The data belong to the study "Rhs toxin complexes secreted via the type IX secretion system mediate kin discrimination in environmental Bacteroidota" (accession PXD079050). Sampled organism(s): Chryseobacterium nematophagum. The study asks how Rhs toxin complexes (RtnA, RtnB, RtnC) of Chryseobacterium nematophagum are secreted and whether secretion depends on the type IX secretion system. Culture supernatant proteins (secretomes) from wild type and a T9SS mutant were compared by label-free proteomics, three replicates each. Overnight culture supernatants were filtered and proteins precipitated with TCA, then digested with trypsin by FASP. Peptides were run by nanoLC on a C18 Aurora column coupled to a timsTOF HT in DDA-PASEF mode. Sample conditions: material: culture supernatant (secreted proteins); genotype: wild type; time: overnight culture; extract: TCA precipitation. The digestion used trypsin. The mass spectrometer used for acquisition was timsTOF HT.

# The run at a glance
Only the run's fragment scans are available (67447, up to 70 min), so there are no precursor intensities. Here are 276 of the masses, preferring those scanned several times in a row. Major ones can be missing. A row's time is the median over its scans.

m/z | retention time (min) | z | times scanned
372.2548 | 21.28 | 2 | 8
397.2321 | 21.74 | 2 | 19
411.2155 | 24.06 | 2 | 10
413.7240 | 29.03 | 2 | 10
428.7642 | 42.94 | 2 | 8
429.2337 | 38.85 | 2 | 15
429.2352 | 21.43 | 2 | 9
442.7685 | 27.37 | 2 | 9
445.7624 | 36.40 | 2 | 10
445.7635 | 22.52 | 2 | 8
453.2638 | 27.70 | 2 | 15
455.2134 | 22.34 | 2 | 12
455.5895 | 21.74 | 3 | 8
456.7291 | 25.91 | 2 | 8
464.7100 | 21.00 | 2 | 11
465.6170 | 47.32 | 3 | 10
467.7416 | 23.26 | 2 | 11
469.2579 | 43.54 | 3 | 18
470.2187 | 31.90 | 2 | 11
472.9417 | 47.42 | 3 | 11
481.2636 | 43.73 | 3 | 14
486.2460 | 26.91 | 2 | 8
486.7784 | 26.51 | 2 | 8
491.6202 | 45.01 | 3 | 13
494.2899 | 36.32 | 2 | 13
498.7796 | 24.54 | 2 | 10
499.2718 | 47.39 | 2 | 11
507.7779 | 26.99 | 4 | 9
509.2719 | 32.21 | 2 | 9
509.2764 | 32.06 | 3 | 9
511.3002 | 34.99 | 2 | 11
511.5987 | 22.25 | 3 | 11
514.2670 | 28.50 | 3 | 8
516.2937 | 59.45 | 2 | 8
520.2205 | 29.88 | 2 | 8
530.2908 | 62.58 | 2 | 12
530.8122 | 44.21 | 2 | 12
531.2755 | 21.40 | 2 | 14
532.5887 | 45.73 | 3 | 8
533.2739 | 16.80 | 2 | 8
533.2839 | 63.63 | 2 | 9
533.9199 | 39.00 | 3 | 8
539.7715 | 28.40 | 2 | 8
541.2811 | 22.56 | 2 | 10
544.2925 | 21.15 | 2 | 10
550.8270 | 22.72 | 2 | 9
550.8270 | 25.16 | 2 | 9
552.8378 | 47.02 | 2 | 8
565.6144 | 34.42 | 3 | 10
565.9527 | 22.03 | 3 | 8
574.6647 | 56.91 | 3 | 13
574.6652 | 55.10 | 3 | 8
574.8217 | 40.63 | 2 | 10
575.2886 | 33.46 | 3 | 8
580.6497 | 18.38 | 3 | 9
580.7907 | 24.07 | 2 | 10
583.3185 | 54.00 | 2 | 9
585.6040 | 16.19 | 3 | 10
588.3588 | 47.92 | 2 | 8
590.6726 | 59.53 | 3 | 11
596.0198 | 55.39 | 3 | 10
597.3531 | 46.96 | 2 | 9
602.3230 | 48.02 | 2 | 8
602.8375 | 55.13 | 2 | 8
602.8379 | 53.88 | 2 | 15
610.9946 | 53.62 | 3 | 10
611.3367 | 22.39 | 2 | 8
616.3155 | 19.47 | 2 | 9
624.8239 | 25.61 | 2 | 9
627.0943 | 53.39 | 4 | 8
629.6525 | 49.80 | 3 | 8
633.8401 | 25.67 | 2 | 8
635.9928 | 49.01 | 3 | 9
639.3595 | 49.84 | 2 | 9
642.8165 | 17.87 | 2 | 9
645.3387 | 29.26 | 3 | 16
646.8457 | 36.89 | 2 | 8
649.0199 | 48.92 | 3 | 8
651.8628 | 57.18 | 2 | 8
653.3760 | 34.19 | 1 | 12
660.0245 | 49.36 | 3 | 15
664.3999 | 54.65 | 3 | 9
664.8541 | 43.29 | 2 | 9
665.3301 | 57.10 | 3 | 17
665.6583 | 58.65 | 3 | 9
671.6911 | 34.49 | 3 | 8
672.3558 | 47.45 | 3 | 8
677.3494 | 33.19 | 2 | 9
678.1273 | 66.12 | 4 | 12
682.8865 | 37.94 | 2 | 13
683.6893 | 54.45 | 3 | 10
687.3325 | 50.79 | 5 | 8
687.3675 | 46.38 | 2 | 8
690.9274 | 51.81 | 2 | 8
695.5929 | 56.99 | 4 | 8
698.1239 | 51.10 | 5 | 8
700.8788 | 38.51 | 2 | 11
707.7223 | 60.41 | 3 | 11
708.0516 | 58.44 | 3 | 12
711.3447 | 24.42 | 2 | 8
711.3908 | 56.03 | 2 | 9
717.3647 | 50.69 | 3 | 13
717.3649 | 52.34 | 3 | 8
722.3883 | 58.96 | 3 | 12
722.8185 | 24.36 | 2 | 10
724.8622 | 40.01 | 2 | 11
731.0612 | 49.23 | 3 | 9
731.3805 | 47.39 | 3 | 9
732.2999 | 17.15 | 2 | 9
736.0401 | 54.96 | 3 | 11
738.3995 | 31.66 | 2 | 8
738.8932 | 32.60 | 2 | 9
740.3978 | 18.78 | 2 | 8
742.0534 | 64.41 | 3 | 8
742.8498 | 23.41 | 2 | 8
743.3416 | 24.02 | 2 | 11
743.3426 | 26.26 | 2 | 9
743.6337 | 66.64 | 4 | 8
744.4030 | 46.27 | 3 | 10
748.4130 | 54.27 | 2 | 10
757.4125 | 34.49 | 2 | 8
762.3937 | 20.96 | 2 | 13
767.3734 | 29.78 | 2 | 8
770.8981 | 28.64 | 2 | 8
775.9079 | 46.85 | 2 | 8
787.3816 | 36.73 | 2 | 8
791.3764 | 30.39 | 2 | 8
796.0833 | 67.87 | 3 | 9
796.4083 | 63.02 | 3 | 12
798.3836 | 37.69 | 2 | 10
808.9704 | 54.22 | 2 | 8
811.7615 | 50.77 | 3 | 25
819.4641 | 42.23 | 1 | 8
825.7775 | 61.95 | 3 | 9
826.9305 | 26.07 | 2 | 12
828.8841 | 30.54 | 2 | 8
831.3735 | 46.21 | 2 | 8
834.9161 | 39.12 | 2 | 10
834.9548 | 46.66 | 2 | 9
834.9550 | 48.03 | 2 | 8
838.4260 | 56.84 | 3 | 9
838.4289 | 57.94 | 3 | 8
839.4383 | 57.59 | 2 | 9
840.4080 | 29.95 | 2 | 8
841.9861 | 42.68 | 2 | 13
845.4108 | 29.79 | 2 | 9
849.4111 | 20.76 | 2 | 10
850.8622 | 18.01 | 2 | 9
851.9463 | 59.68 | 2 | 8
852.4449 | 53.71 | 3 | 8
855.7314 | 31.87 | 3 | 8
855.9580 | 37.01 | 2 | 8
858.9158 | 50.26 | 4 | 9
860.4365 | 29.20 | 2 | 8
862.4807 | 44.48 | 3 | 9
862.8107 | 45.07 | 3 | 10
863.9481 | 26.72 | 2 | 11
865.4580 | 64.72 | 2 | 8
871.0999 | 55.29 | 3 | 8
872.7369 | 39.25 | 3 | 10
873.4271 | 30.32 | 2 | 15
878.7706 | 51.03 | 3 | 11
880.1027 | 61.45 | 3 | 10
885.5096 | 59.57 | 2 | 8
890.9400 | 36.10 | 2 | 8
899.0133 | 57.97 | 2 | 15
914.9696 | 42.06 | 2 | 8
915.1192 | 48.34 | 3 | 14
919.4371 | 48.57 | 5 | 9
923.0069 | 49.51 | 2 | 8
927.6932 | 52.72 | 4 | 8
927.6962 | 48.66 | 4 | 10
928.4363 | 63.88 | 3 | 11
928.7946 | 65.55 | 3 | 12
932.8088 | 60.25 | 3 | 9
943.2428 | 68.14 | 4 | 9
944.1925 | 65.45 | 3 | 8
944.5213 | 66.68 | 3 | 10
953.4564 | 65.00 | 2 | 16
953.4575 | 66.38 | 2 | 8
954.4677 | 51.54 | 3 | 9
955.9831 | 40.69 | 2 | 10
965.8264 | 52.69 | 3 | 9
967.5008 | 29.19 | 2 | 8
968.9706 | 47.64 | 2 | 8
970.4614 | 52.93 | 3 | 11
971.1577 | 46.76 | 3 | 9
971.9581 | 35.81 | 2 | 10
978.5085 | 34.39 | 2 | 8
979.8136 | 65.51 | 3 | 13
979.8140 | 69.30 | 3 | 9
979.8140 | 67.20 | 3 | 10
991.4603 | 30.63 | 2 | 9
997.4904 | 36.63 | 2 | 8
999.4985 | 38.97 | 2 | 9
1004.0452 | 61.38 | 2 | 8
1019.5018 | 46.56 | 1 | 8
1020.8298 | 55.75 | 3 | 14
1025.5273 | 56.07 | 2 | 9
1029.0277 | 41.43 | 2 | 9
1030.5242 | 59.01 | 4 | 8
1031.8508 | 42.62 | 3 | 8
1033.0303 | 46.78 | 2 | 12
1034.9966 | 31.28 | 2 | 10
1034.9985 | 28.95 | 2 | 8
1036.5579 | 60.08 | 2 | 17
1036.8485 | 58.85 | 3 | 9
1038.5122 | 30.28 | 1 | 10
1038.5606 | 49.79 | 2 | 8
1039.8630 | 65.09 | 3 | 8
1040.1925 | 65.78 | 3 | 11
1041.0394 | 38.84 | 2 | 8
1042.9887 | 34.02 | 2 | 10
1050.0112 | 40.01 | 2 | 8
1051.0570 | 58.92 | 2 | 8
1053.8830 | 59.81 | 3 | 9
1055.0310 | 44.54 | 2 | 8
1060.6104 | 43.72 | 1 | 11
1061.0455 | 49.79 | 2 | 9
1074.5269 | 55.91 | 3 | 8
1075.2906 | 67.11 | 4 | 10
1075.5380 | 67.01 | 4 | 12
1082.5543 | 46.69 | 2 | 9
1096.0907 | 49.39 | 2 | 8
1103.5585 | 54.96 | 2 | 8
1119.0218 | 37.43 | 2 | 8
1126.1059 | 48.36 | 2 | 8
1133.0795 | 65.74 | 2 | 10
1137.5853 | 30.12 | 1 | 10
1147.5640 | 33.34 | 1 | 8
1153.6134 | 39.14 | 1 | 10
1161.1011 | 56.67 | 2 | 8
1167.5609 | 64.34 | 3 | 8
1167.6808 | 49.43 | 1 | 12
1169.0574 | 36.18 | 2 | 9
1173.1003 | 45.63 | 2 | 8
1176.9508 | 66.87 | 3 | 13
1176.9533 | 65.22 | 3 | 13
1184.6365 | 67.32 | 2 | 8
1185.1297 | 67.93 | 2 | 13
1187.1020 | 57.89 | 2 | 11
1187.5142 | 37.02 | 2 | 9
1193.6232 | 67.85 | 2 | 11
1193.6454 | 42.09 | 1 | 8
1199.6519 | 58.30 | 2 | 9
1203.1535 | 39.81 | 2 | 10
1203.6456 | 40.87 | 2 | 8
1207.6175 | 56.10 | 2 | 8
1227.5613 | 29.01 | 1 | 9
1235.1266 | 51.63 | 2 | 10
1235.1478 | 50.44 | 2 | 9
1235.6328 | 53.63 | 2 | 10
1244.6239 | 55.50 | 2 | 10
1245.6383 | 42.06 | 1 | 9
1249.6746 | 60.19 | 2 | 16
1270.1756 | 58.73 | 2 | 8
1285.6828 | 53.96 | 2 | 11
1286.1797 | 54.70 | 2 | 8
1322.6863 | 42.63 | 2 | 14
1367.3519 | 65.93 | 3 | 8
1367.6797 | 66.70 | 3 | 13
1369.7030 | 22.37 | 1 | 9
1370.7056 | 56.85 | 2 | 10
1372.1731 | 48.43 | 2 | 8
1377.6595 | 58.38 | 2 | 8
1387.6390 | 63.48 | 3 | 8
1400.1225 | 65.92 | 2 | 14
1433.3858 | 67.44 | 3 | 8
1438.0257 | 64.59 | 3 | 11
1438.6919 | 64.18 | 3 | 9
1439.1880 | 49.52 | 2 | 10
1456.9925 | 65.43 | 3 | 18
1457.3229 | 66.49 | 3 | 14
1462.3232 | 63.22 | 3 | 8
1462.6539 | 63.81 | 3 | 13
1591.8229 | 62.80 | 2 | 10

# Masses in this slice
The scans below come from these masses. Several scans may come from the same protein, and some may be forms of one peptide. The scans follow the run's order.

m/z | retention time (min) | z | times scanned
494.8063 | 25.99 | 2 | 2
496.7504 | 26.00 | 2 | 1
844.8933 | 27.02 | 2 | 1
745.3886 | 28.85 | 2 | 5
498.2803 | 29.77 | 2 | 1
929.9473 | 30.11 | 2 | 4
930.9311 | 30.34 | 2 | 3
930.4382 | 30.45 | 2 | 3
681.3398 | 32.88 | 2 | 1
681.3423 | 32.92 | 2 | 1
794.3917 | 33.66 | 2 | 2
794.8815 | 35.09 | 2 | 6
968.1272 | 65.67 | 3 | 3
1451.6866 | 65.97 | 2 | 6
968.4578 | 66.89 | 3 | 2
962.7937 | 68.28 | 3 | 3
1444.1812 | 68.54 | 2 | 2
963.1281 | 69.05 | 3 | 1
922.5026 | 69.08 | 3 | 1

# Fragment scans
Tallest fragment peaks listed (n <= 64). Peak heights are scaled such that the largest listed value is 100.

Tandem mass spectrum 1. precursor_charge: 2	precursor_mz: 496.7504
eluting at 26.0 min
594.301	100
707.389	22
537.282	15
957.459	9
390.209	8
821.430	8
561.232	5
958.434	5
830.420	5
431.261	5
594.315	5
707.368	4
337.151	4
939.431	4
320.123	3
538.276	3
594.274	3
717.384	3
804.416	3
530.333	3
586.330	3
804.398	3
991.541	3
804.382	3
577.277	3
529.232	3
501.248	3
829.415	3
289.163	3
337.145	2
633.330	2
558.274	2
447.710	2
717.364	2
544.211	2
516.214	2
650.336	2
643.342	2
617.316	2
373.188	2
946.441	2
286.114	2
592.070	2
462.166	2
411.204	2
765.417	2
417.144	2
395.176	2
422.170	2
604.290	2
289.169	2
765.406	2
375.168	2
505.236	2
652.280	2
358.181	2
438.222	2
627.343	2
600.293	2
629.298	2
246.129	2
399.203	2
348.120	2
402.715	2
Explained peaks:
y3 289.163
y4 390.209
y5 537.282
y6 594.301
y7 707.389
y8 821.430
b3 286.114
b4 399.203
y4-NH3 373.188
y6-NH3 577.277
y8-NH3 804.398
What it could be:
* GNNLGFTGGR (0.99)
Source protein: Fibrobacter succinogenes major paralogous domain-containing protein (D1632_06130, A0A3M7LB12)

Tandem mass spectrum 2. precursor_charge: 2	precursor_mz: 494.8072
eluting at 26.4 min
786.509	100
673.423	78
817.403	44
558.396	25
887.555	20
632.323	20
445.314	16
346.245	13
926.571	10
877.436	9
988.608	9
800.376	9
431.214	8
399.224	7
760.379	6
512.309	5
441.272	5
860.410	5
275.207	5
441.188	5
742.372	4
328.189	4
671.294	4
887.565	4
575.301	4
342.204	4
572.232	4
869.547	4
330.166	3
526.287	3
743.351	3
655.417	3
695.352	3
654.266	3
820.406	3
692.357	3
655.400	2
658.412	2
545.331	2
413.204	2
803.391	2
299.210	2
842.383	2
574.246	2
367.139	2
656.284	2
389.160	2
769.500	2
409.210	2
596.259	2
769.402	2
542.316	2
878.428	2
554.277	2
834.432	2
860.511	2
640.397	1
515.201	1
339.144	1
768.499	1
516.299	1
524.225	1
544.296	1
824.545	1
Explained peaks:
y2 275.207
y3 346.245
y4 445.314
y5 558.396
y6 673.423
y7 786.509
y8 887.555
b4 431.214
b5 544.296
y6-H2O 655.417
y7-H2O 768.499
y8-H2O 869.547
b4-H2O 413.204
b5-H2O 526.287
a5 516.299
p 988.608
int VAK 299.210
int DIV 328.189
int TLD 330.166
int LDI 342.204
int DIVA 399.224
int LDIV 441.272
What it could be:
* TTLDIVAKK (0.99)
Source protein: Fibrobacter succinogenes major paralogous domain-containing protein (D1632_06130, A0A3M7LB12)

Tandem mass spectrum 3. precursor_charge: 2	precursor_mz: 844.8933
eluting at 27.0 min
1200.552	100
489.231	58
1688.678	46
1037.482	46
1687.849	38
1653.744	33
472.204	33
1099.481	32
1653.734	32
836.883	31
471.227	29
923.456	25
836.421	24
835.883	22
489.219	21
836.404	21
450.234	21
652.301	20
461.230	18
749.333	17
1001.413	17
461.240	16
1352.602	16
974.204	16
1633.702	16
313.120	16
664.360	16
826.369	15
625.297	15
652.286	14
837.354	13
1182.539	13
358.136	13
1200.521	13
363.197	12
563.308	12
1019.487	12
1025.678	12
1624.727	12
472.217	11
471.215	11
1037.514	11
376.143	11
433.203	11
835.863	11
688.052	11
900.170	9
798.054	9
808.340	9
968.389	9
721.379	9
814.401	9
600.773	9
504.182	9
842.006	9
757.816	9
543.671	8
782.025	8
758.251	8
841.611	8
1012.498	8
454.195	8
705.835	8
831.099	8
Explained peaks:
y3 363.197
y4 450.234
y5 563.308
y6 664.360
y7 721.379
y8 836.404
y10 1037.482
y11 1200.552
y11^2+ 600.773
b4 376.143
b5 489.231
b6 652.286
b9 968.389
y4-NH3 433.203
y10-H2O 1019.487
y11-H2O 1182.539
y13-NH3^2+ 705.835
y14-NH3^2+ 749.333
b4-H2O 358.136
b5-H2O 471.215
b5-NH3 472.204
a5 461.230
p-H2O^2+ 835.883
What it could be:
* SSSNIYNSDGTLSSTR (0.99)
Source protein: Fibrobacter succinogenes major paralogous domain-containing protein (D1632_06130, A0A3M7LB12)

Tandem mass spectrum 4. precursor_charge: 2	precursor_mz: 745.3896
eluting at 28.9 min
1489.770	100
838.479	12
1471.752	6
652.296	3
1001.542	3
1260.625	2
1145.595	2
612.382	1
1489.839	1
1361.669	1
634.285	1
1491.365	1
Explained peaks:
y6 612.382
y8 838.479
y9 1001.542
y11 1145.595
y12 1260.625
y13 1361.669
b6 652.296
b6-H2O 634.285
p 1489.770
What it could be:
* KTDGSYPEGVLAPR (0.90)
Source protein: Fibrobacter succinogenes major paralogous domain-containing protein (D1632_06130, A0A3M7LB12)

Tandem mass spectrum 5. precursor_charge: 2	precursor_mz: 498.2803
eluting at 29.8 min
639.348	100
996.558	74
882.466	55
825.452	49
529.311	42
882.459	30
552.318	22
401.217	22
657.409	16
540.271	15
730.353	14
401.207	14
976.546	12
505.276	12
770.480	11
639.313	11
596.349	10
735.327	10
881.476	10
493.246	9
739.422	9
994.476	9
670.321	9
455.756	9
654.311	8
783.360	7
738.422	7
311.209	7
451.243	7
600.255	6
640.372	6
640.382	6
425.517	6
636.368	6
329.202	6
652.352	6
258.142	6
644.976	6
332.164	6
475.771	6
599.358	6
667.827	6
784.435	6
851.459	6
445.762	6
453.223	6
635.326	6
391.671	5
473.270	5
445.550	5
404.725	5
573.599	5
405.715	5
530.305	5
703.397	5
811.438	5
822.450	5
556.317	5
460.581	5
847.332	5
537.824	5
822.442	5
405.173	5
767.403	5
Explained peaks:
y4 552.318
y5 639.348
y6 738.422
y7 825.452
y8 882.466
b3 258.142
b7-H2O 640.372
What it could be:
* LGSVSTIYR (0.99)
Source protein: a variant or close relative of Fibrobacter succinogenes major paralogous domain-containing protein (D1632_06130, A0A3M7LB12)

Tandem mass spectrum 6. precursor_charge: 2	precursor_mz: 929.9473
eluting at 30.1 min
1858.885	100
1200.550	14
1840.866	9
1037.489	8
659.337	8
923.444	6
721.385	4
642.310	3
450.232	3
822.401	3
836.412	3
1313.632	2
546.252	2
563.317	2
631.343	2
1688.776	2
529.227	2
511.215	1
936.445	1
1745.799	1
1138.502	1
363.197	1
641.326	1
Against scan 3, this peptide measures about 170.11 Da heavier. The peaks in common include that scan's y3, y4, y5, y7, y8, y10 and y11. Moved by the same mass: scan 3's b4 to 546.252 (b6 here), b5 to 659.337 (b7 here), b6 to 822.401 (b8 here), b9 to 1138.502 (b11 here).
Explained peaks:
y3 363.197
y4 450.232
y5 563.317
y7 721.385
y8 836.412
y9 923.444
y10 1037.489
y11 1200.550
y12 1313.632
y16 1688.776
y17 1745.799
b6 546.252
b7 659.337
b8 822.401
b9 936.445
b11 1138.502
b6-NH3 529.227
b7-H2O 641.326
b7-NH3 642.310
a7 631.343
p 1858.885
What it could be:
* LGSSSNIYNSDGTLSSTR (0.99)
Source protein: Fibrobacter succinogenes major paralogous domain-containing protein (D1632_06130, A0A3M7LB12)

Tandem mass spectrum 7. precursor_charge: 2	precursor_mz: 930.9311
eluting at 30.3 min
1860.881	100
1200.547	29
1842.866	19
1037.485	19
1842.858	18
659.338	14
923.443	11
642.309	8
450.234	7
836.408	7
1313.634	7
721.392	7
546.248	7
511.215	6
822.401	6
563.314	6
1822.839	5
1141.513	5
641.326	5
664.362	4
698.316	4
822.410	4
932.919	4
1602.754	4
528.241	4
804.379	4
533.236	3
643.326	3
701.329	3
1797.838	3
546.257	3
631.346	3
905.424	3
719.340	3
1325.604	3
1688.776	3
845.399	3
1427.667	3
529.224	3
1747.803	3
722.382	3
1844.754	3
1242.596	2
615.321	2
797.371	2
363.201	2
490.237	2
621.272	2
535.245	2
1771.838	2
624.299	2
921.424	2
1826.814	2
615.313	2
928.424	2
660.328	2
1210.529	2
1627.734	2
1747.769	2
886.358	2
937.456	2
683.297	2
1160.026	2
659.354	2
Explained peaks:
y3 363.201
y4 450.234
y5 563.314
y6 664.362
y7 721.392
y8 836.408
y9 923.443
y10 1037.485
y11 1200.547
y12 1313.634
b7 660.328
y9-H2O 905.424
b6-H2O 529.224
b7-H2O 642.309
p-H2O^2+ 921.424
What it could be:
* LGSSSN[+0.9840]IYNSDGTLSSTR as its M+1 isotope (0.65)
* LGSSSNIYN[+0.9840]SDGTLSSTR as its M+1 isotope (0.25)
Source protein: Fibrobacter succinogenes major paralogous domain-containing protein (D1632_06130, A0A3M7LB12)

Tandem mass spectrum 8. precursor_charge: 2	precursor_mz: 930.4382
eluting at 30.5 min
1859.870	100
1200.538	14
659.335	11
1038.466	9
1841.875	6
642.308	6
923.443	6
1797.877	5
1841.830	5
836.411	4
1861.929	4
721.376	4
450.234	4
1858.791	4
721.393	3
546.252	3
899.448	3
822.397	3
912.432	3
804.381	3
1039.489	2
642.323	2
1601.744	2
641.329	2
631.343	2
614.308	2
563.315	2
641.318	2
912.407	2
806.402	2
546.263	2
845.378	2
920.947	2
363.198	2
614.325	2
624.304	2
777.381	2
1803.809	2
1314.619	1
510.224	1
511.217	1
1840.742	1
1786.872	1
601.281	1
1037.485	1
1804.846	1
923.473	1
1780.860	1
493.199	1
Explained peaks:
y3 363.198
y4 450.234
y5 563.315
y7 721.376
y8 836.411
y9 923.443
y10 1037.485
y11 1200.538
y15 1601.744
b6 546.252
b7 659.335
b8 822.397
b7-H2O 641.329
b7-NH3 642.308
b8-H2O 804.381
a7 631.343
What it could be:
* LGSSSNIYNSDGTLSSTR as its M+1 isotope (0.50)
* LGSSSNIYN[+0.9840]SDGTLSSTR (0.40)
Either deamidation, or the instrument picked a heavier isotope.
Source protein: Fibrobacter succinogenes major paralogous domain-containing protein (D1632_06130, A0A3M7LB12)

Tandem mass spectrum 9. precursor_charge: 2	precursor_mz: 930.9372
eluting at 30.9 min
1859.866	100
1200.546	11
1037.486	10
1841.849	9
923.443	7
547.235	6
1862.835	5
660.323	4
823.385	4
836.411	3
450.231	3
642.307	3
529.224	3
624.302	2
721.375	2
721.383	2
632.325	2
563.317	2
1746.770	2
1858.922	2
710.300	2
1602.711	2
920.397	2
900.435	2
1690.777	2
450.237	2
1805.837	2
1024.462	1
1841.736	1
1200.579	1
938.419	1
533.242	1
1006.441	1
Explained peaks:
y4 450.231
y5 563.317
y7 721.383
y8 836.411
y9 923.443
y10 1037.486
y11 1200.546
y15 1602.711
y17 1746.770
b6 547.235
b7 660.323
b8 823.385
b10 1024.462
b6-H2O 529.224
b7-H2O 642.307
b9-NH3 920.397
b10-H2O 1006.441
a7 632.325
p 1859.866
What it could be:
* LGSSSN[+0.9840]IYNSDGTLSSTR as its M+1 isotope (0.90)
Source protein: Fibrobacter succinogenes major paralogous domain-containing protein (D1632_06130, A0A3M7LB12)

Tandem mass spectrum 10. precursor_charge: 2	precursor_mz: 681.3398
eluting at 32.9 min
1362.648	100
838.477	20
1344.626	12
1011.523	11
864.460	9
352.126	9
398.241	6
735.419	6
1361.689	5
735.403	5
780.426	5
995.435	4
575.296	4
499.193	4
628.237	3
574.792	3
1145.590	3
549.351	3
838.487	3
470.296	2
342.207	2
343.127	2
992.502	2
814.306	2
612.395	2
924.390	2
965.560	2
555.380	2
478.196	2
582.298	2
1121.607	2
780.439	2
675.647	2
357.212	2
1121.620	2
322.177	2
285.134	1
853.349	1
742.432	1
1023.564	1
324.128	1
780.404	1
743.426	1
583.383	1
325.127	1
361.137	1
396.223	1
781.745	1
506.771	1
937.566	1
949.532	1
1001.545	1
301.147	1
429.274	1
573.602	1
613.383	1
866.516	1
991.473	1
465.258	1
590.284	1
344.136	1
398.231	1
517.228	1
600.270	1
Compared with scan 4, this peptide measures about 128.10 Da lighter. Recurring here: that scan's y8, y9 and y11.
Explained peaks:
y8 838.477
y9 1001.545
y11 1145.590
b4 361.137
b4-H2O 343.127
What it could be:
* TDGSYPEGVLAPR (0.90)
Source protein: Fibrobacter succinogenes major paralogous domain-containing protein (D1632_06130, A0A3M7LB12)

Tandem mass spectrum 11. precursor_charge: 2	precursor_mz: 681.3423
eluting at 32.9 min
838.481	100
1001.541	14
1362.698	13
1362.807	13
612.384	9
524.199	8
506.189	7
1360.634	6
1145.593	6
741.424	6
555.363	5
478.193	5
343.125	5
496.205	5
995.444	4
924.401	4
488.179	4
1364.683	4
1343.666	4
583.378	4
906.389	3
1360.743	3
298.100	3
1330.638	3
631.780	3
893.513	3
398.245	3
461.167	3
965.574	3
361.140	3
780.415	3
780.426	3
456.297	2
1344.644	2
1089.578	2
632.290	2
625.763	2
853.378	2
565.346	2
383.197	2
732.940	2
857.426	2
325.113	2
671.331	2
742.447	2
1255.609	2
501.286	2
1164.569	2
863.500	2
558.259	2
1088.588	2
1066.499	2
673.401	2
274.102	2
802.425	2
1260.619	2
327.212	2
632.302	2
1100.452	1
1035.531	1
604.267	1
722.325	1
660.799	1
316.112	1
The same precursor as scan 10 and at about the same time. The peaks in common include that scan's b4, y8, y9 and y11.
Explained peaks:
y4 456.297
y5 555.363
y6 612.384
y7 741.424
y8 838.481
y9 1001.541
y10 1088.588
y11 1145.593
y12 1260.619
b3 274.102
b4 361.140
b5 524.199
b9 906.389
b4-H2O 343.125
b5-H2O 506.189
a5 496.205
int PEGV 383.197
What it could be:
* TDGSYPEGVLAPR (0.99)
Source protein: Fibrobacter succinogenes major paralogous domain-containing protein (D1632_06130, A0A3M7LB12)

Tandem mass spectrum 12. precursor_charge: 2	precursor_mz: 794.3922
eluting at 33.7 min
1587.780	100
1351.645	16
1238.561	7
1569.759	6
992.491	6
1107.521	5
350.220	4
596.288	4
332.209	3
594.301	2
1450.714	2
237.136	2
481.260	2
Explained peaks:
y6 594.301
y10 992.491
y11 1107.521
y12 1238.561
y13 1351.645
y14 1450.714
b2 237.136
b3 350.220
b4 481.260
b5 596.288
b3-H2O 332.209
p 1587.780
What it could be:
* HVIMDGNNLGFTGGR (0.90)
Source protein: Fibrobacter succinogenes major paralogous domain-containing protein (D1632_06130, A0A3M7LB12)

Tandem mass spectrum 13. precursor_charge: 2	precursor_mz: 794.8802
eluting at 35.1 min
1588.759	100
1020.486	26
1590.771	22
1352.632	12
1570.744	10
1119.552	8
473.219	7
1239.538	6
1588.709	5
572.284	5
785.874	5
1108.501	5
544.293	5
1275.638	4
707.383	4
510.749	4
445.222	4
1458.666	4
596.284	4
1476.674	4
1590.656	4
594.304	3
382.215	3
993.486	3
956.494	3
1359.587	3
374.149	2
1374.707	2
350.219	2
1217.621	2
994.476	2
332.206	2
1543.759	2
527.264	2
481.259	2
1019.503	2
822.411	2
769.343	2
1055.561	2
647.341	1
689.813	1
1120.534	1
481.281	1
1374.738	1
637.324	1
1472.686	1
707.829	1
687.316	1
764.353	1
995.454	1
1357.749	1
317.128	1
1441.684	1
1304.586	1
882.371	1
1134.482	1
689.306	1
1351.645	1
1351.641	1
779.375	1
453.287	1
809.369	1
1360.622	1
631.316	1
Compared with scan 12, this peptide measures about 0.98 Da heavier. Recurring here: that scan's b3, b4, b5 and y6. Moved by the same mass: that scan's y10 to 993.486, y11 to 1108.501, y12 to 1239.538, y13 to 1352.632.
Explained peaks:
y6 594.304
y7 707.383
y8 822.411
y10 993.486
y11 1108.501
y12 1239.538
y13 1352.632
b3 350.219
b4 481.259
b5 596.284
b8 882.371
b9 995.454
b14^2+ 707.829
b3-H2O 332.206
p-H2O^2+ 785.874
p 1588.759
What it could be:
* HVIMDGNN[+0.9840]LGFTGGR (0.98)
Source protein: Fibrobacter succinogenes major paralogous domain-containing protein (D1632_06130, A0A3M7LB12)

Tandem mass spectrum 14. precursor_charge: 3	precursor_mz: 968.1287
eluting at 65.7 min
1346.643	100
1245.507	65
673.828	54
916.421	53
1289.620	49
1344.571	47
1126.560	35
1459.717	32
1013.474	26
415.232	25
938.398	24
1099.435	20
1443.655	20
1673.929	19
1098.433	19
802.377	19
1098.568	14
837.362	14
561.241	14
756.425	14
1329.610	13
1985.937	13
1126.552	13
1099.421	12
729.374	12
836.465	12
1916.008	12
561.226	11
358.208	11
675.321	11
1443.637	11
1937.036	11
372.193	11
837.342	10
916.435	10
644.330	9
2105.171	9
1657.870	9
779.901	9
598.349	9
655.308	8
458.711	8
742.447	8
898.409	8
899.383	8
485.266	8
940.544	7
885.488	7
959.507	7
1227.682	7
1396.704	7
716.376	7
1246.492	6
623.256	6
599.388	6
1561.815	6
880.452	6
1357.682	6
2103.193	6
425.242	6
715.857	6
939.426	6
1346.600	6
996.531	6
Explained peaks:
y3 358.208
y4 415.232
y7 837.362
y8 938.398
y9 1098.433
y10 1245.507
y10^2+ 623.256
y11 1344.571
y12 1443.637
b5 561.241
b7 802.377
b8 916.421
b9 1013.474
b10 1126.552
b11 1289.620
b12 1346.643
b13 1459.717
b15 1657.870
b8-H2O 898.409
b8-NH3 899.383
b12-NH3 1329.610
a10 1098.568
y9 iso1 1099.435
What it could be:
* VQM[+15.9949]DAIQNPLYGLVVFC[+57.0215]TDC[+57.0215]FGPNK (0.99)
Source protein: Fibrobacter succinogenes major paralogous domain-containing protein (D1632_06130, A0A3M7LB12)

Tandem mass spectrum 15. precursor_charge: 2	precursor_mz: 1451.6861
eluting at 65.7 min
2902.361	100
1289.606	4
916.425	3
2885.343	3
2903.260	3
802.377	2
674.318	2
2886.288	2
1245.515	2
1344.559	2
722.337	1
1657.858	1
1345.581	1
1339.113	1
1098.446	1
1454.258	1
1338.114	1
The same neutral mass as scan 14, in a different charge state and at about the same time. Shared peaks include scan 14's b7, b8, b11, b15, y9, y10 and y11.
Explained peaks:
y6 722.337
y9 1098.446
y10 1245.515
y11 1344.559
y23^2+ 1338.114
b6 674.318
b7 802.377
b8 916.425
b11 1289.606
b15 1657.858
p 2902.361
What it could be:
* VQM[+15.9949]DAIQNPLYGLVVFC[+57.0215]TDC[+57.0215]FGPNK (0.90)
Source protein: Fibrobacter succinogenes major paralogous domain-containing protein (D1632_06130, A0A3M7LB12)

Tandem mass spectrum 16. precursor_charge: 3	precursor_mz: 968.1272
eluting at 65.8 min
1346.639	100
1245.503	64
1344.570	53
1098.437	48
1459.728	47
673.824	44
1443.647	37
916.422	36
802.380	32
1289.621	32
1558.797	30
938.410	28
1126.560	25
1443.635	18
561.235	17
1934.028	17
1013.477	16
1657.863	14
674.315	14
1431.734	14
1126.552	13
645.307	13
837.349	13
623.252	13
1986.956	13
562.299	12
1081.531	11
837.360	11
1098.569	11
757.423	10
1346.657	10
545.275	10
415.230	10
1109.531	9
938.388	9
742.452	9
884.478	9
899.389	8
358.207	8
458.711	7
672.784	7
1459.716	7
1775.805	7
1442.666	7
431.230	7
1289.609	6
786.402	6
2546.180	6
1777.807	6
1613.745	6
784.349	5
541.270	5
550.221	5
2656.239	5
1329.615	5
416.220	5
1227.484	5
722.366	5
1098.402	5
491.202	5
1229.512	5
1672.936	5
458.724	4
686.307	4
The same neutral mass as scan 15, in a different charge state and at about the same time. Shared peaks include scan 15's b6, b7, b8, b11, b15, y9, y10 and y11.
Explained peaks:
y3 358.207
y4 415.230
y5 562.299
y7 837.360
y8 938.410
y9 1098.437
y10 1245.503
y10^2+ 623.252
y11 1344.570
y11^2+ 672.784
y12 1443.635
y14 1613.745
y17 1986.956
b5 561.235
b6 674.315
b7 802.380
b8 916.422
b9 1013.477
b10 1126.560
b11 1289.621
b12 1346.639
b13 1459.728
b14 1558.797
b15 1657.863
y5-NH3 545.275
y10-H2O 1227.484
b8-NH3 899.389
b10-NH3 1109.531
b12-NH3 1329.615
a10 1098.569
a13 1431.734
int PLYG 431.230
What it could be:
* VQM[+15.9949]DAIQNPLYGLVVFC[+57.0215]TDC[+57.0215]FGPNK (0.99)
Source protein: Fibrobacter succinogenes major paralogous domain-containing protein (D1632_06130, A0A3M7LB12)

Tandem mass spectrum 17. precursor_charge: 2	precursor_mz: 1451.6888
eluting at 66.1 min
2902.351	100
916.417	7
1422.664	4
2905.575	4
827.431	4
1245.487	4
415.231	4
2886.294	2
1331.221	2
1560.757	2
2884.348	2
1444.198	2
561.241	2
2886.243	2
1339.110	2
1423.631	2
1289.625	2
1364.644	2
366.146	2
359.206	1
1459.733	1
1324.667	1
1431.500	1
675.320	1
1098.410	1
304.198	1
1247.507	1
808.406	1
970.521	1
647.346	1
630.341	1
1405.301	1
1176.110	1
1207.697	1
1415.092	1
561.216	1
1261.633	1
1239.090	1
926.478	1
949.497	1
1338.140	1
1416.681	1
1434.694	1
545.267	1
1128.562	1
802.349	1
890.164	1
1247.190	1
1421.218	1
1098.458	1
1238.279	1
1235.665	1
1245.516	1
The same neutral mass as scan 14, at another charge and at about the same time. Shared peaks include that scan's b5, b8, b11, b13, y4 and y10.
Explained peaks:
y4 415.231
y9 1098.458
y10 1245.516
y23^2+ 1338.140
b5 561.241
b8 916.417
b11 1289.625
b13 1459.733
y5-NH3 545.267
a11 1261.633
What it could be:
* VQM[+15.9949]DAIQNPLYGLVVFC[+57.0215]TDC[+57.0215]FGPNK (0.90)
Source protein: Fibrobacter succinogenes major paralogous domain-containing protein (D1632_06130, A0A3M7LB12)

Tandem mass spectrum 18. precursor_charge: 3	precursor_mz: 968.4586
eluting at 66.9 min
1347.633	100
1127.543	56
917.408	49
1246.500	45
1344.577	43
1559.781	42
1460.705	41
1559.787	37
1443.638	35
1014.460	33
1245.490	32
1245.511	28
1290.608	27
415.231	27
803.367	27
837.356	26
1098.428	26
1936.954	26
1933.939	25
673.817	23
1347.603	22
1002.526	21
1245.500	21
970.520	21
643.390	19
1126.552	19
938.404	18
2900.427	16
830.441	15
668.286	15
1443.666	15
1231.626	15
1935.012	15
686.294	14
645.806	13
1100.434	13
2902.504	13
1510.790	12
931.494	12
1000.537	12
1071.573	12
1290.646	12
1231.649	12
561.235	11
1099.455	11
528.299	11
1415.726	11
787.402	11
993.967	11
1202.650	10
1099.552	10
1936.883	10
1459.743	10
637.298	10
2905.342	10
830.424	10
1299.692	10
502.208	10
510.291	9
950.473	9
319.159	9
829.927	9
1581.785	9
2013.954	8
Relative to scan 14, this peptide measures about 0.99 Da heavier. Recurring here: scan 14's b5, y4, y7, y8, y9, y10, y11 and y12. Shifted by that mass: that scan's b7 to 803.367, b8 to 917.408, b9 to 1014.460, b10 to 1127.543, b11 to 1290.608.
Explained peaks:
y4 415.231
y7 837.356
y8 938.404
y9 1098.428
y10 1245.500
y11 1344.577
y12 1443.638
y17^2+ 993.967
b5 561.235
b7 803.367
b8 917.408
b9 1014.460
b10 1127.543
b11 1290.608
b12 1347.633
b13 1460.705
b14 1559.781
b13-NH3 1443.666
a10 1099.552
What it could be:
* VQM[+15.9949]DAIQ[+0.9840]NPLYGLVVFC[+57.0215]TDC[+57.0215]FGPNK (0.85)
* VQM[+15.9949]DAIQN[+0.9840]PLYGLVVFC[+57.0215]TDC[+57.0215]FGPNK (0.05)
Too few site-determining ions to place the modification firmly.
Source protein: Fibrobacter succinogenes major paralogous domain-containing protein (D1632_06130, A0A3M7LB12)

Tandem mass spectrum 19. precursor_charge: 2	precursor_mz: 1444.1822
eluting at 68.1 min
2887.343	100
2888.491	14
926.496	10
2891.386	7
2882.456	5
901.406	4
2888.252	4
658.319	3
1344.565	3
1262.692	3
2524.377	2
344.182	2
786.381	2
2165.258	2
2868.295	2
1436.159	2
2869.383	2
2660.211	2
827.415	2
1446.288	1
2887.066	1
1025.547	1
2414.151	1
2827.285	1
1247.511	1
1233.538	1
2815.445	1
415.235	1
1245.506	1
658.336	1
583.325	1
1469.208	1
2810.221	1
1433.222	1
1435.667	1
Relative to scan 18, this peptide measures about 16.00 Da lighter. Recurring here: that scan's y4, y10 and y11. Moved by the same mass: that scan's b8 to 901.406.
Explained peaks:
y4 415.235
y10 1245.506
y11 1344.565
y21 2414.151
y23 2660.211
b6 658.319
b7 786.381
b8 901.406
p-NH3^2+ 1435.667
p 2887.343
p-NH3^2+ iso1 1436.159
What it could be:
* VQMDAIQN[+0.9840]PLYGLVVFC[+57.0215]TDC[+57.0215]FGPNK (0.85)
* another sequence or form (0.15)
Source protein: Fibrobacter succinogenes major paralogous domain-containing protein (D1632_06130, A0A3M7LB12)

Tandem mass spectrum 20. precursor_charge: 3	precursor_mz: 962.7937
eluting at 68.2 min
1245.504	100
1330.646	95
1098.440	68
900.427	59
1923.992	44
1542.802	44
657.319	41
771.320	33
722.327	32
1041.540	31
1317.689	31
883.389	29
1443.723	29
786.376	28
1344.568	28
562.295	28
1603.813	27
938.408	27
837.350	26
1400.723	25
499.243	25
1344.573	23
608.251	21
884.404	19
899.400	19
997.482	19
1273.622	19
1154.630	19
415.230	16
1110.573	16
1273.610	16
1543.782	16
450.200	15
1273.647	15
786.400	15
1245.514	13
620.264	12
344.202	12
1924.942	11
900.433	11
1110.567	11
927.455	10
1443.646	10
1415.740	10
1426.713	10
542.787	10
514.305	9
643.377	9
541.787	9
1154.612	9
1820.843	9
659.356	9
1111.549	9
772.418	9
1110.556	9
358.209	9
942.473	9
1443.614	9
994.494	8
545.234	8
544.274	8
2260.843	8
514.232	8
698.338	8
Compared with scan 19, the neutral mass is about 0.99 Da lighter. Shared peaks include that scan's b7, y4, y10 and y11. Moved by the same mass: that scan's b8 to 900.427.
Explained peaks:
y3 358.209
y4 415.230
y5 562.295
y6 722.327
y7 837.350
y8 938.408
y9 1098.440
y10 1245.504
y11 1344.573
y12 1443.646
b5 545.234
b7 786.376
b8 900.427
b9 997.482
b10 1110.556
b11 1273.622
b12 1330.646
b13 1443.723
b14 1542.802
b8-NH3 883.389
b13-NH3 1426.713
a13 1415.740
int PLYGLV 643.377
What it could be:
* VQMDAIQNPLYGLVVFC[+57.0215]TDC[+57.0215]FGPNK (0.99)
Source protein: Fibrobacter succinogenes major paralogous domain-containing protein (D1632_06130, A0A3M7LB12)

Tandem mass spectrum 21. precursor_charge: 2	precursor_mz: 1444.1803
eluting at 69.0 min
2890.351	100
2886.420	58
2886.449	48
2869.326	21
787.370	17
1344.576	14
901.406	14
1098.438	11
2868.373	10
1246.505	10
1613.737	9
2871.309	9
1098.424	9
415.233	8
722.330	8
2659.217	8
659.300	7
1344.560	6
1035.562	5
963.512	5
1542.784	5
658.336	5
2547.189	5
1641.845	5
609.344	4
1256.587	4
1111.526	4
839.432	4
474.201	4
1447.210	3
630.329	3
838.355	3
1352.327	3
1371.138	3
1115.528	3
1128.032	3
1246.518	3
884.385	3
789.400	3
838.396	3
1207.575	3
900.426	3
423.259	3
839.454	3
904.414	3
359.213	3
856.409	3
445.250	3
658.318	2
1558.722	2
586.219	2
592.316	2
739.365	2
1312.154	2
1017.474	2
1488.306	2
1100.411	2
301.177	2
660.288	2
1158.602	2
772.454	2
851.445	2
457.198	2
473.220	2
The same precursor as scan 19. A modification may sit on another residue here, which would move the fragments between the two sites. Recurring here: scan 19's b6, b8, y4 and y11.
Explained peaks:
y4 415.233
y6 722.330
y9 1098.438
y11 1344.576
y14 1613.737
y19^2+ 1115.528
y21^2+ 1207.575
b4 474.201
b6 658.318
b7 787.370
b8 901.406
b10 1111.526
b8-NH3 884.385
b11-H2O 1256.587
a6 630.329
What it could be:
* VQMDAIQ[+0.9840]NPLYGLVVFC[+57.0215]TDC[+57.0215]FGPNK (0.70)
* VQ[+0.9840]MDAIQNPLYGLVVFC[+57.0215]TDC[+57.0215]FGPNK (0.10)
* another sequence or form (0.20)
Too few site-determining ions to place the modification firmly.
Source protein: Fibrobacter succinogenes major paralogous domain-containing protein (D1632_06130, A0A3M7LB12), if the peptide is right

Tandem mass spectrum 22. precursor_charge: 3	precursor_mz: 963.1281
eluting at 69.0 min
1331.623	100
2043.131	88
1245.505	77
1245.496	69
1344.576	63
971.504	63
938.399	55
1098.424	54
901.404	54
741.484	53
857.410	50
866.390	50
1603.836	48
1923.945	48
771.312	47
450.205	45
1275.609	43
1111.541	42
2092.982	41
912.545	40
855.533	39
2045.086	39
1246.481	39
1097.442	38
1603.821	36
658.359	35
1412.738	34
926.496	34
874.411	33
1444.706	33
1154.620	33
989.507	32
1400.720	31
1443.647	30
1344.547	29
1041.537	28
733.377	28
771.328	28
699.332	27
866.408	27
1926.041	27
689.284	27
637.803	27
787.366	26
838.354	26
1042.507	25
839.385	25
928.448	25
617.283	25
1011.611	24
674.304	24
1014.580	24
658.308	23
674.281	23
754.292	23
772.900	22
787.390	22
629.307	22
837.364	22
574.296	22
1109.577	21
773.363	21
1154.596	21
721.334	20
The same neutral mass as scan 19, at another charge. A modification may sit on another residue here, which would move the fragments between the two sites. Recurring here: scan 19's b8, y10 and y11.
Explained peaks:
y7 837.364
y8 938.399
y9 1098.424
y10 1245.505
y11 1344.576
y12 1443.647
b7 787.366
b8 901.404
b10 1111.541
b12 1331.623
b13 1444.706
What it could be:
* VQMDAIQ[+0.9840]NPLYGLVVFC[+57.0215]TDC[+57.0215]FGPNK (0.65)
* VQ[+0.9840]MDAIQNPLYGLVVFC[+57.0215]TDC[+57.0215]FGPNK (0.20)
* VQMDAIQN[+0.9840]PLYGLVVFC[+57.0215]TDC[+57.0215]FGPNK (0.05)
Too few site-determining ions to place the modification firmly.
Source protein: Fibrobacter succinogenes major paralogous domain-containing protein (D1632_06130, A0A3M7LB12)

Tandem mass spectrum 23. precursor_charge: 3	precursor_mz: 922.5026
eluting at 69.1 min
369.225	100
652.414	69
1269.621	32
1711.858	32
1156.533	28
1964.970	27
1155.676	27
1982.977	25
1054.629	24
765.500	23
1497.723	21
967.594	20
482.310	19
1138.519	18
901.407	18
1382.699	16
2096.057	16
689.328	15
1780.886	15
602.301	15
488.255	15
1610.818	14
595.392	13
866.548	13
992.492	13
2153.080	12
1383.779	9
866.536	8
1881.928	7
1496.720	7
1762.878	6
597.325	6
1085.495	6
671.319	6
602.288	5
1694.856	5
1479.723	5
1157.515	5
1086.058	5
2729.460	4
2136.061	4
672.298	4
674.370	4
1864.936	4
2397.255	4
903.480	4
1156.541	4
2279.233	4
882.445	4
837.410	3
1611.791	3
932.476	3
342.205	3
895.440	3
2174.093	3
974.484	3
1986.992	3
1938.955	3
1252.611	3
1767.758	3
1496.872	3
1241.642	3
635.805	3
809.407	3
Explained peaks:
y3 369.225
y4 482.310
y5 595.392
y6 652.414
y7 765.500
y8 866.548
y9 967.594
y10 1054.629
y11 1155.676
y13 1383.779
y14 1496.872
b5 488.255
b6 602.301
b7 689.328
b9 901.407
b11 1085.495
b12 1156.533
b13 1269.621
b14 1382.699
b15 1497.723
b16 1610.818
b17 1711.858
b24 2397.255
b7-H2O 671.319
b7-NH3 672.298
b9-CH4SO 837.410
b12-H2O 1138.519
b15-H2O 1479.723
b18-H2O 1780.886
b19-H2O 1881.928
b20-H2O 1982.977
b21-H2O 2096.057
b22-H2O 2153.080
int ILD 342.205
int PSAILD 597.325
What it could be:
* IGM[+15.9949]GINSPDPSAILDLTSTTLGLLPPR (0.99)
Source protein: Fibrobacter succinogenes major paralogous domain-containing protein (D1632_06130, A0A3M7LB12)

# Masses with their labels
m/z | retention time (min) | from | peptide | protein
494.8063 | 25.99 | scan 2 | TTLDIVAKK | Fibrobacter succinogenes major paralogous domain-containing protein (A0A3M7LB12)
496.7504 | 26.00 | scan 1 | GNNLGFTGGR | Fibrobacter succinogenes major paralogous domain-containing protein (A0A3M7LB12)
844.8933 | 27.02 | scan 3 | SSSNIYNSDGTLSSTR | Fibrobacter succinogenes major paralogous domain-containing protein (A0A3M7LB12)
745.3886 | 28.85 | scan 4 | KTDGSYPEGVLAPR | Fibrobacter succinogenes major paralogous domain-containing protein (A0A3M7LB12)
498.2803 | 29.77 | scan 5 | LGSVSTIYR | a variant or close relative of Fibrobacter succinogenes major paralogous domain-containing protein (A0A3M7LB12)
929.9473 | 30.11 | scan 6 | LGSSSNIYNSDGTLSSTR | Fibrobacter succinogenes major paralogous domain-containing protein (A0A3M7LB12)
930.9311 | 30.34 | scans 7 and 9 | LGSSSN[+0.9840]IYNSDGTLSSTR as its M+1 isotope | Fibrobacter succinogenes major paralogous domain-containing protein (A0A3M7LB12)
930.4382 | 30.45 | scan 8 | LGSSSNIYNSDGTLSSTR as its M+1 isotope (uncertain) | Fibrobacter succinogenes major paralogous domain-containing protein (A0A3M7LB12)
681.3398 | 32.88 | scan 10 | TDGSYPEGVLAPR | Fibrobacter succinogenes major paralogous domain-containing protein (A0A3M7LB12)
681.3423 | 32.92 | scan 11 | TDGSYPEGVLAPR | Fibrobacter succinogenes major paralogous domain-containing protein (A0A3M7LB12)
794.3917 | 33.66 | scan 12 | HVIMDGNNLGFTGGR | Fibrobacter succinogenes major paralogous domain-containing protein (A0A3M7LB12)
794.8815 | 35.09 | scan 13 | HVIMDGNN[+0.9840]LGFTGGR | Fibrobacter succinogenes major paralogous domain-containing protein (A0A3M7LB12)
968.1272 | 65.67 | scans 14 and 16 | VQM[+15.9949]DAIQNPLYGLVVFC[+57.0215]TDC[+57.0215]FGPNK | Fibrobacter succinogenes major paralogous domain-containing protein (A0A3M7LB12)
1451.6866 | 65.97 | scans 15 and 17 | VQM[+15.9949]DAIQNPLYGLVVFC[+57.0215]TDC[+57.0215]FGPNK | Fibrobacter succinogenes major paralogous domain-containing protein (A0A3M7LB12)
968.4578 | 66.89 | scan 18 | VQM[+15.9949]DAIQ[+0.9840]NPLYGLVVFC[+57.0215]TDC[+57.0215]FGPNK (site uncertain) | Fibrobacter succinogenes major paralogous domain-containing protein (A0A3M7LB12)
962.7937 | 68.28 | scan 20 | VQMDAIQNPLYGLVVFC[+57.0215]TDC[+57.0215]FGPNK | Fibrobacter succinogenes major paralogous domain-containing protein (A0A3M7LB12)
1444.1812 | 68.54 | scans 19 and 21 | VQMDAIQN[+0.9840]PLYGLVVFC[+57.0215]TDC[+57.0215]FGPNK | Fibrobacter succinogenes major paralogous domain-containing protein (A0A3M7LB12)
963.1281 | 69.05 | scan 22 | VQMDAIQ[+0.9840]NPLYGLVVFC[+57.0215]TDC[+57.0215]FGPNK (site uncertain) | Fibrobacter succinogenes major paralogous domain-containing protein (A0A3M7LB12)
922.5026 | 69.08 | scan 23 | IGM[+15.9949]GINSPDPSAILDLTSTTLGLLPPR | Fibrobacter succinogenes major paralogous domain-containing protein (A0A3M7LB12)

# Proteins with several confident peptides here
- Scans 1, 2, 3, 4, 5, 6, 7, 8, 9, 10, 11, 12, 13, 14, 15, 16, 17, 18, 19, 20, 22 and 23: 10 peptides of Fibrobacter succinogenes major paralogous domain-containing protein (D1632_06130, A0A3M7LB12) or of its close relatives. Scan 21 may belong here too.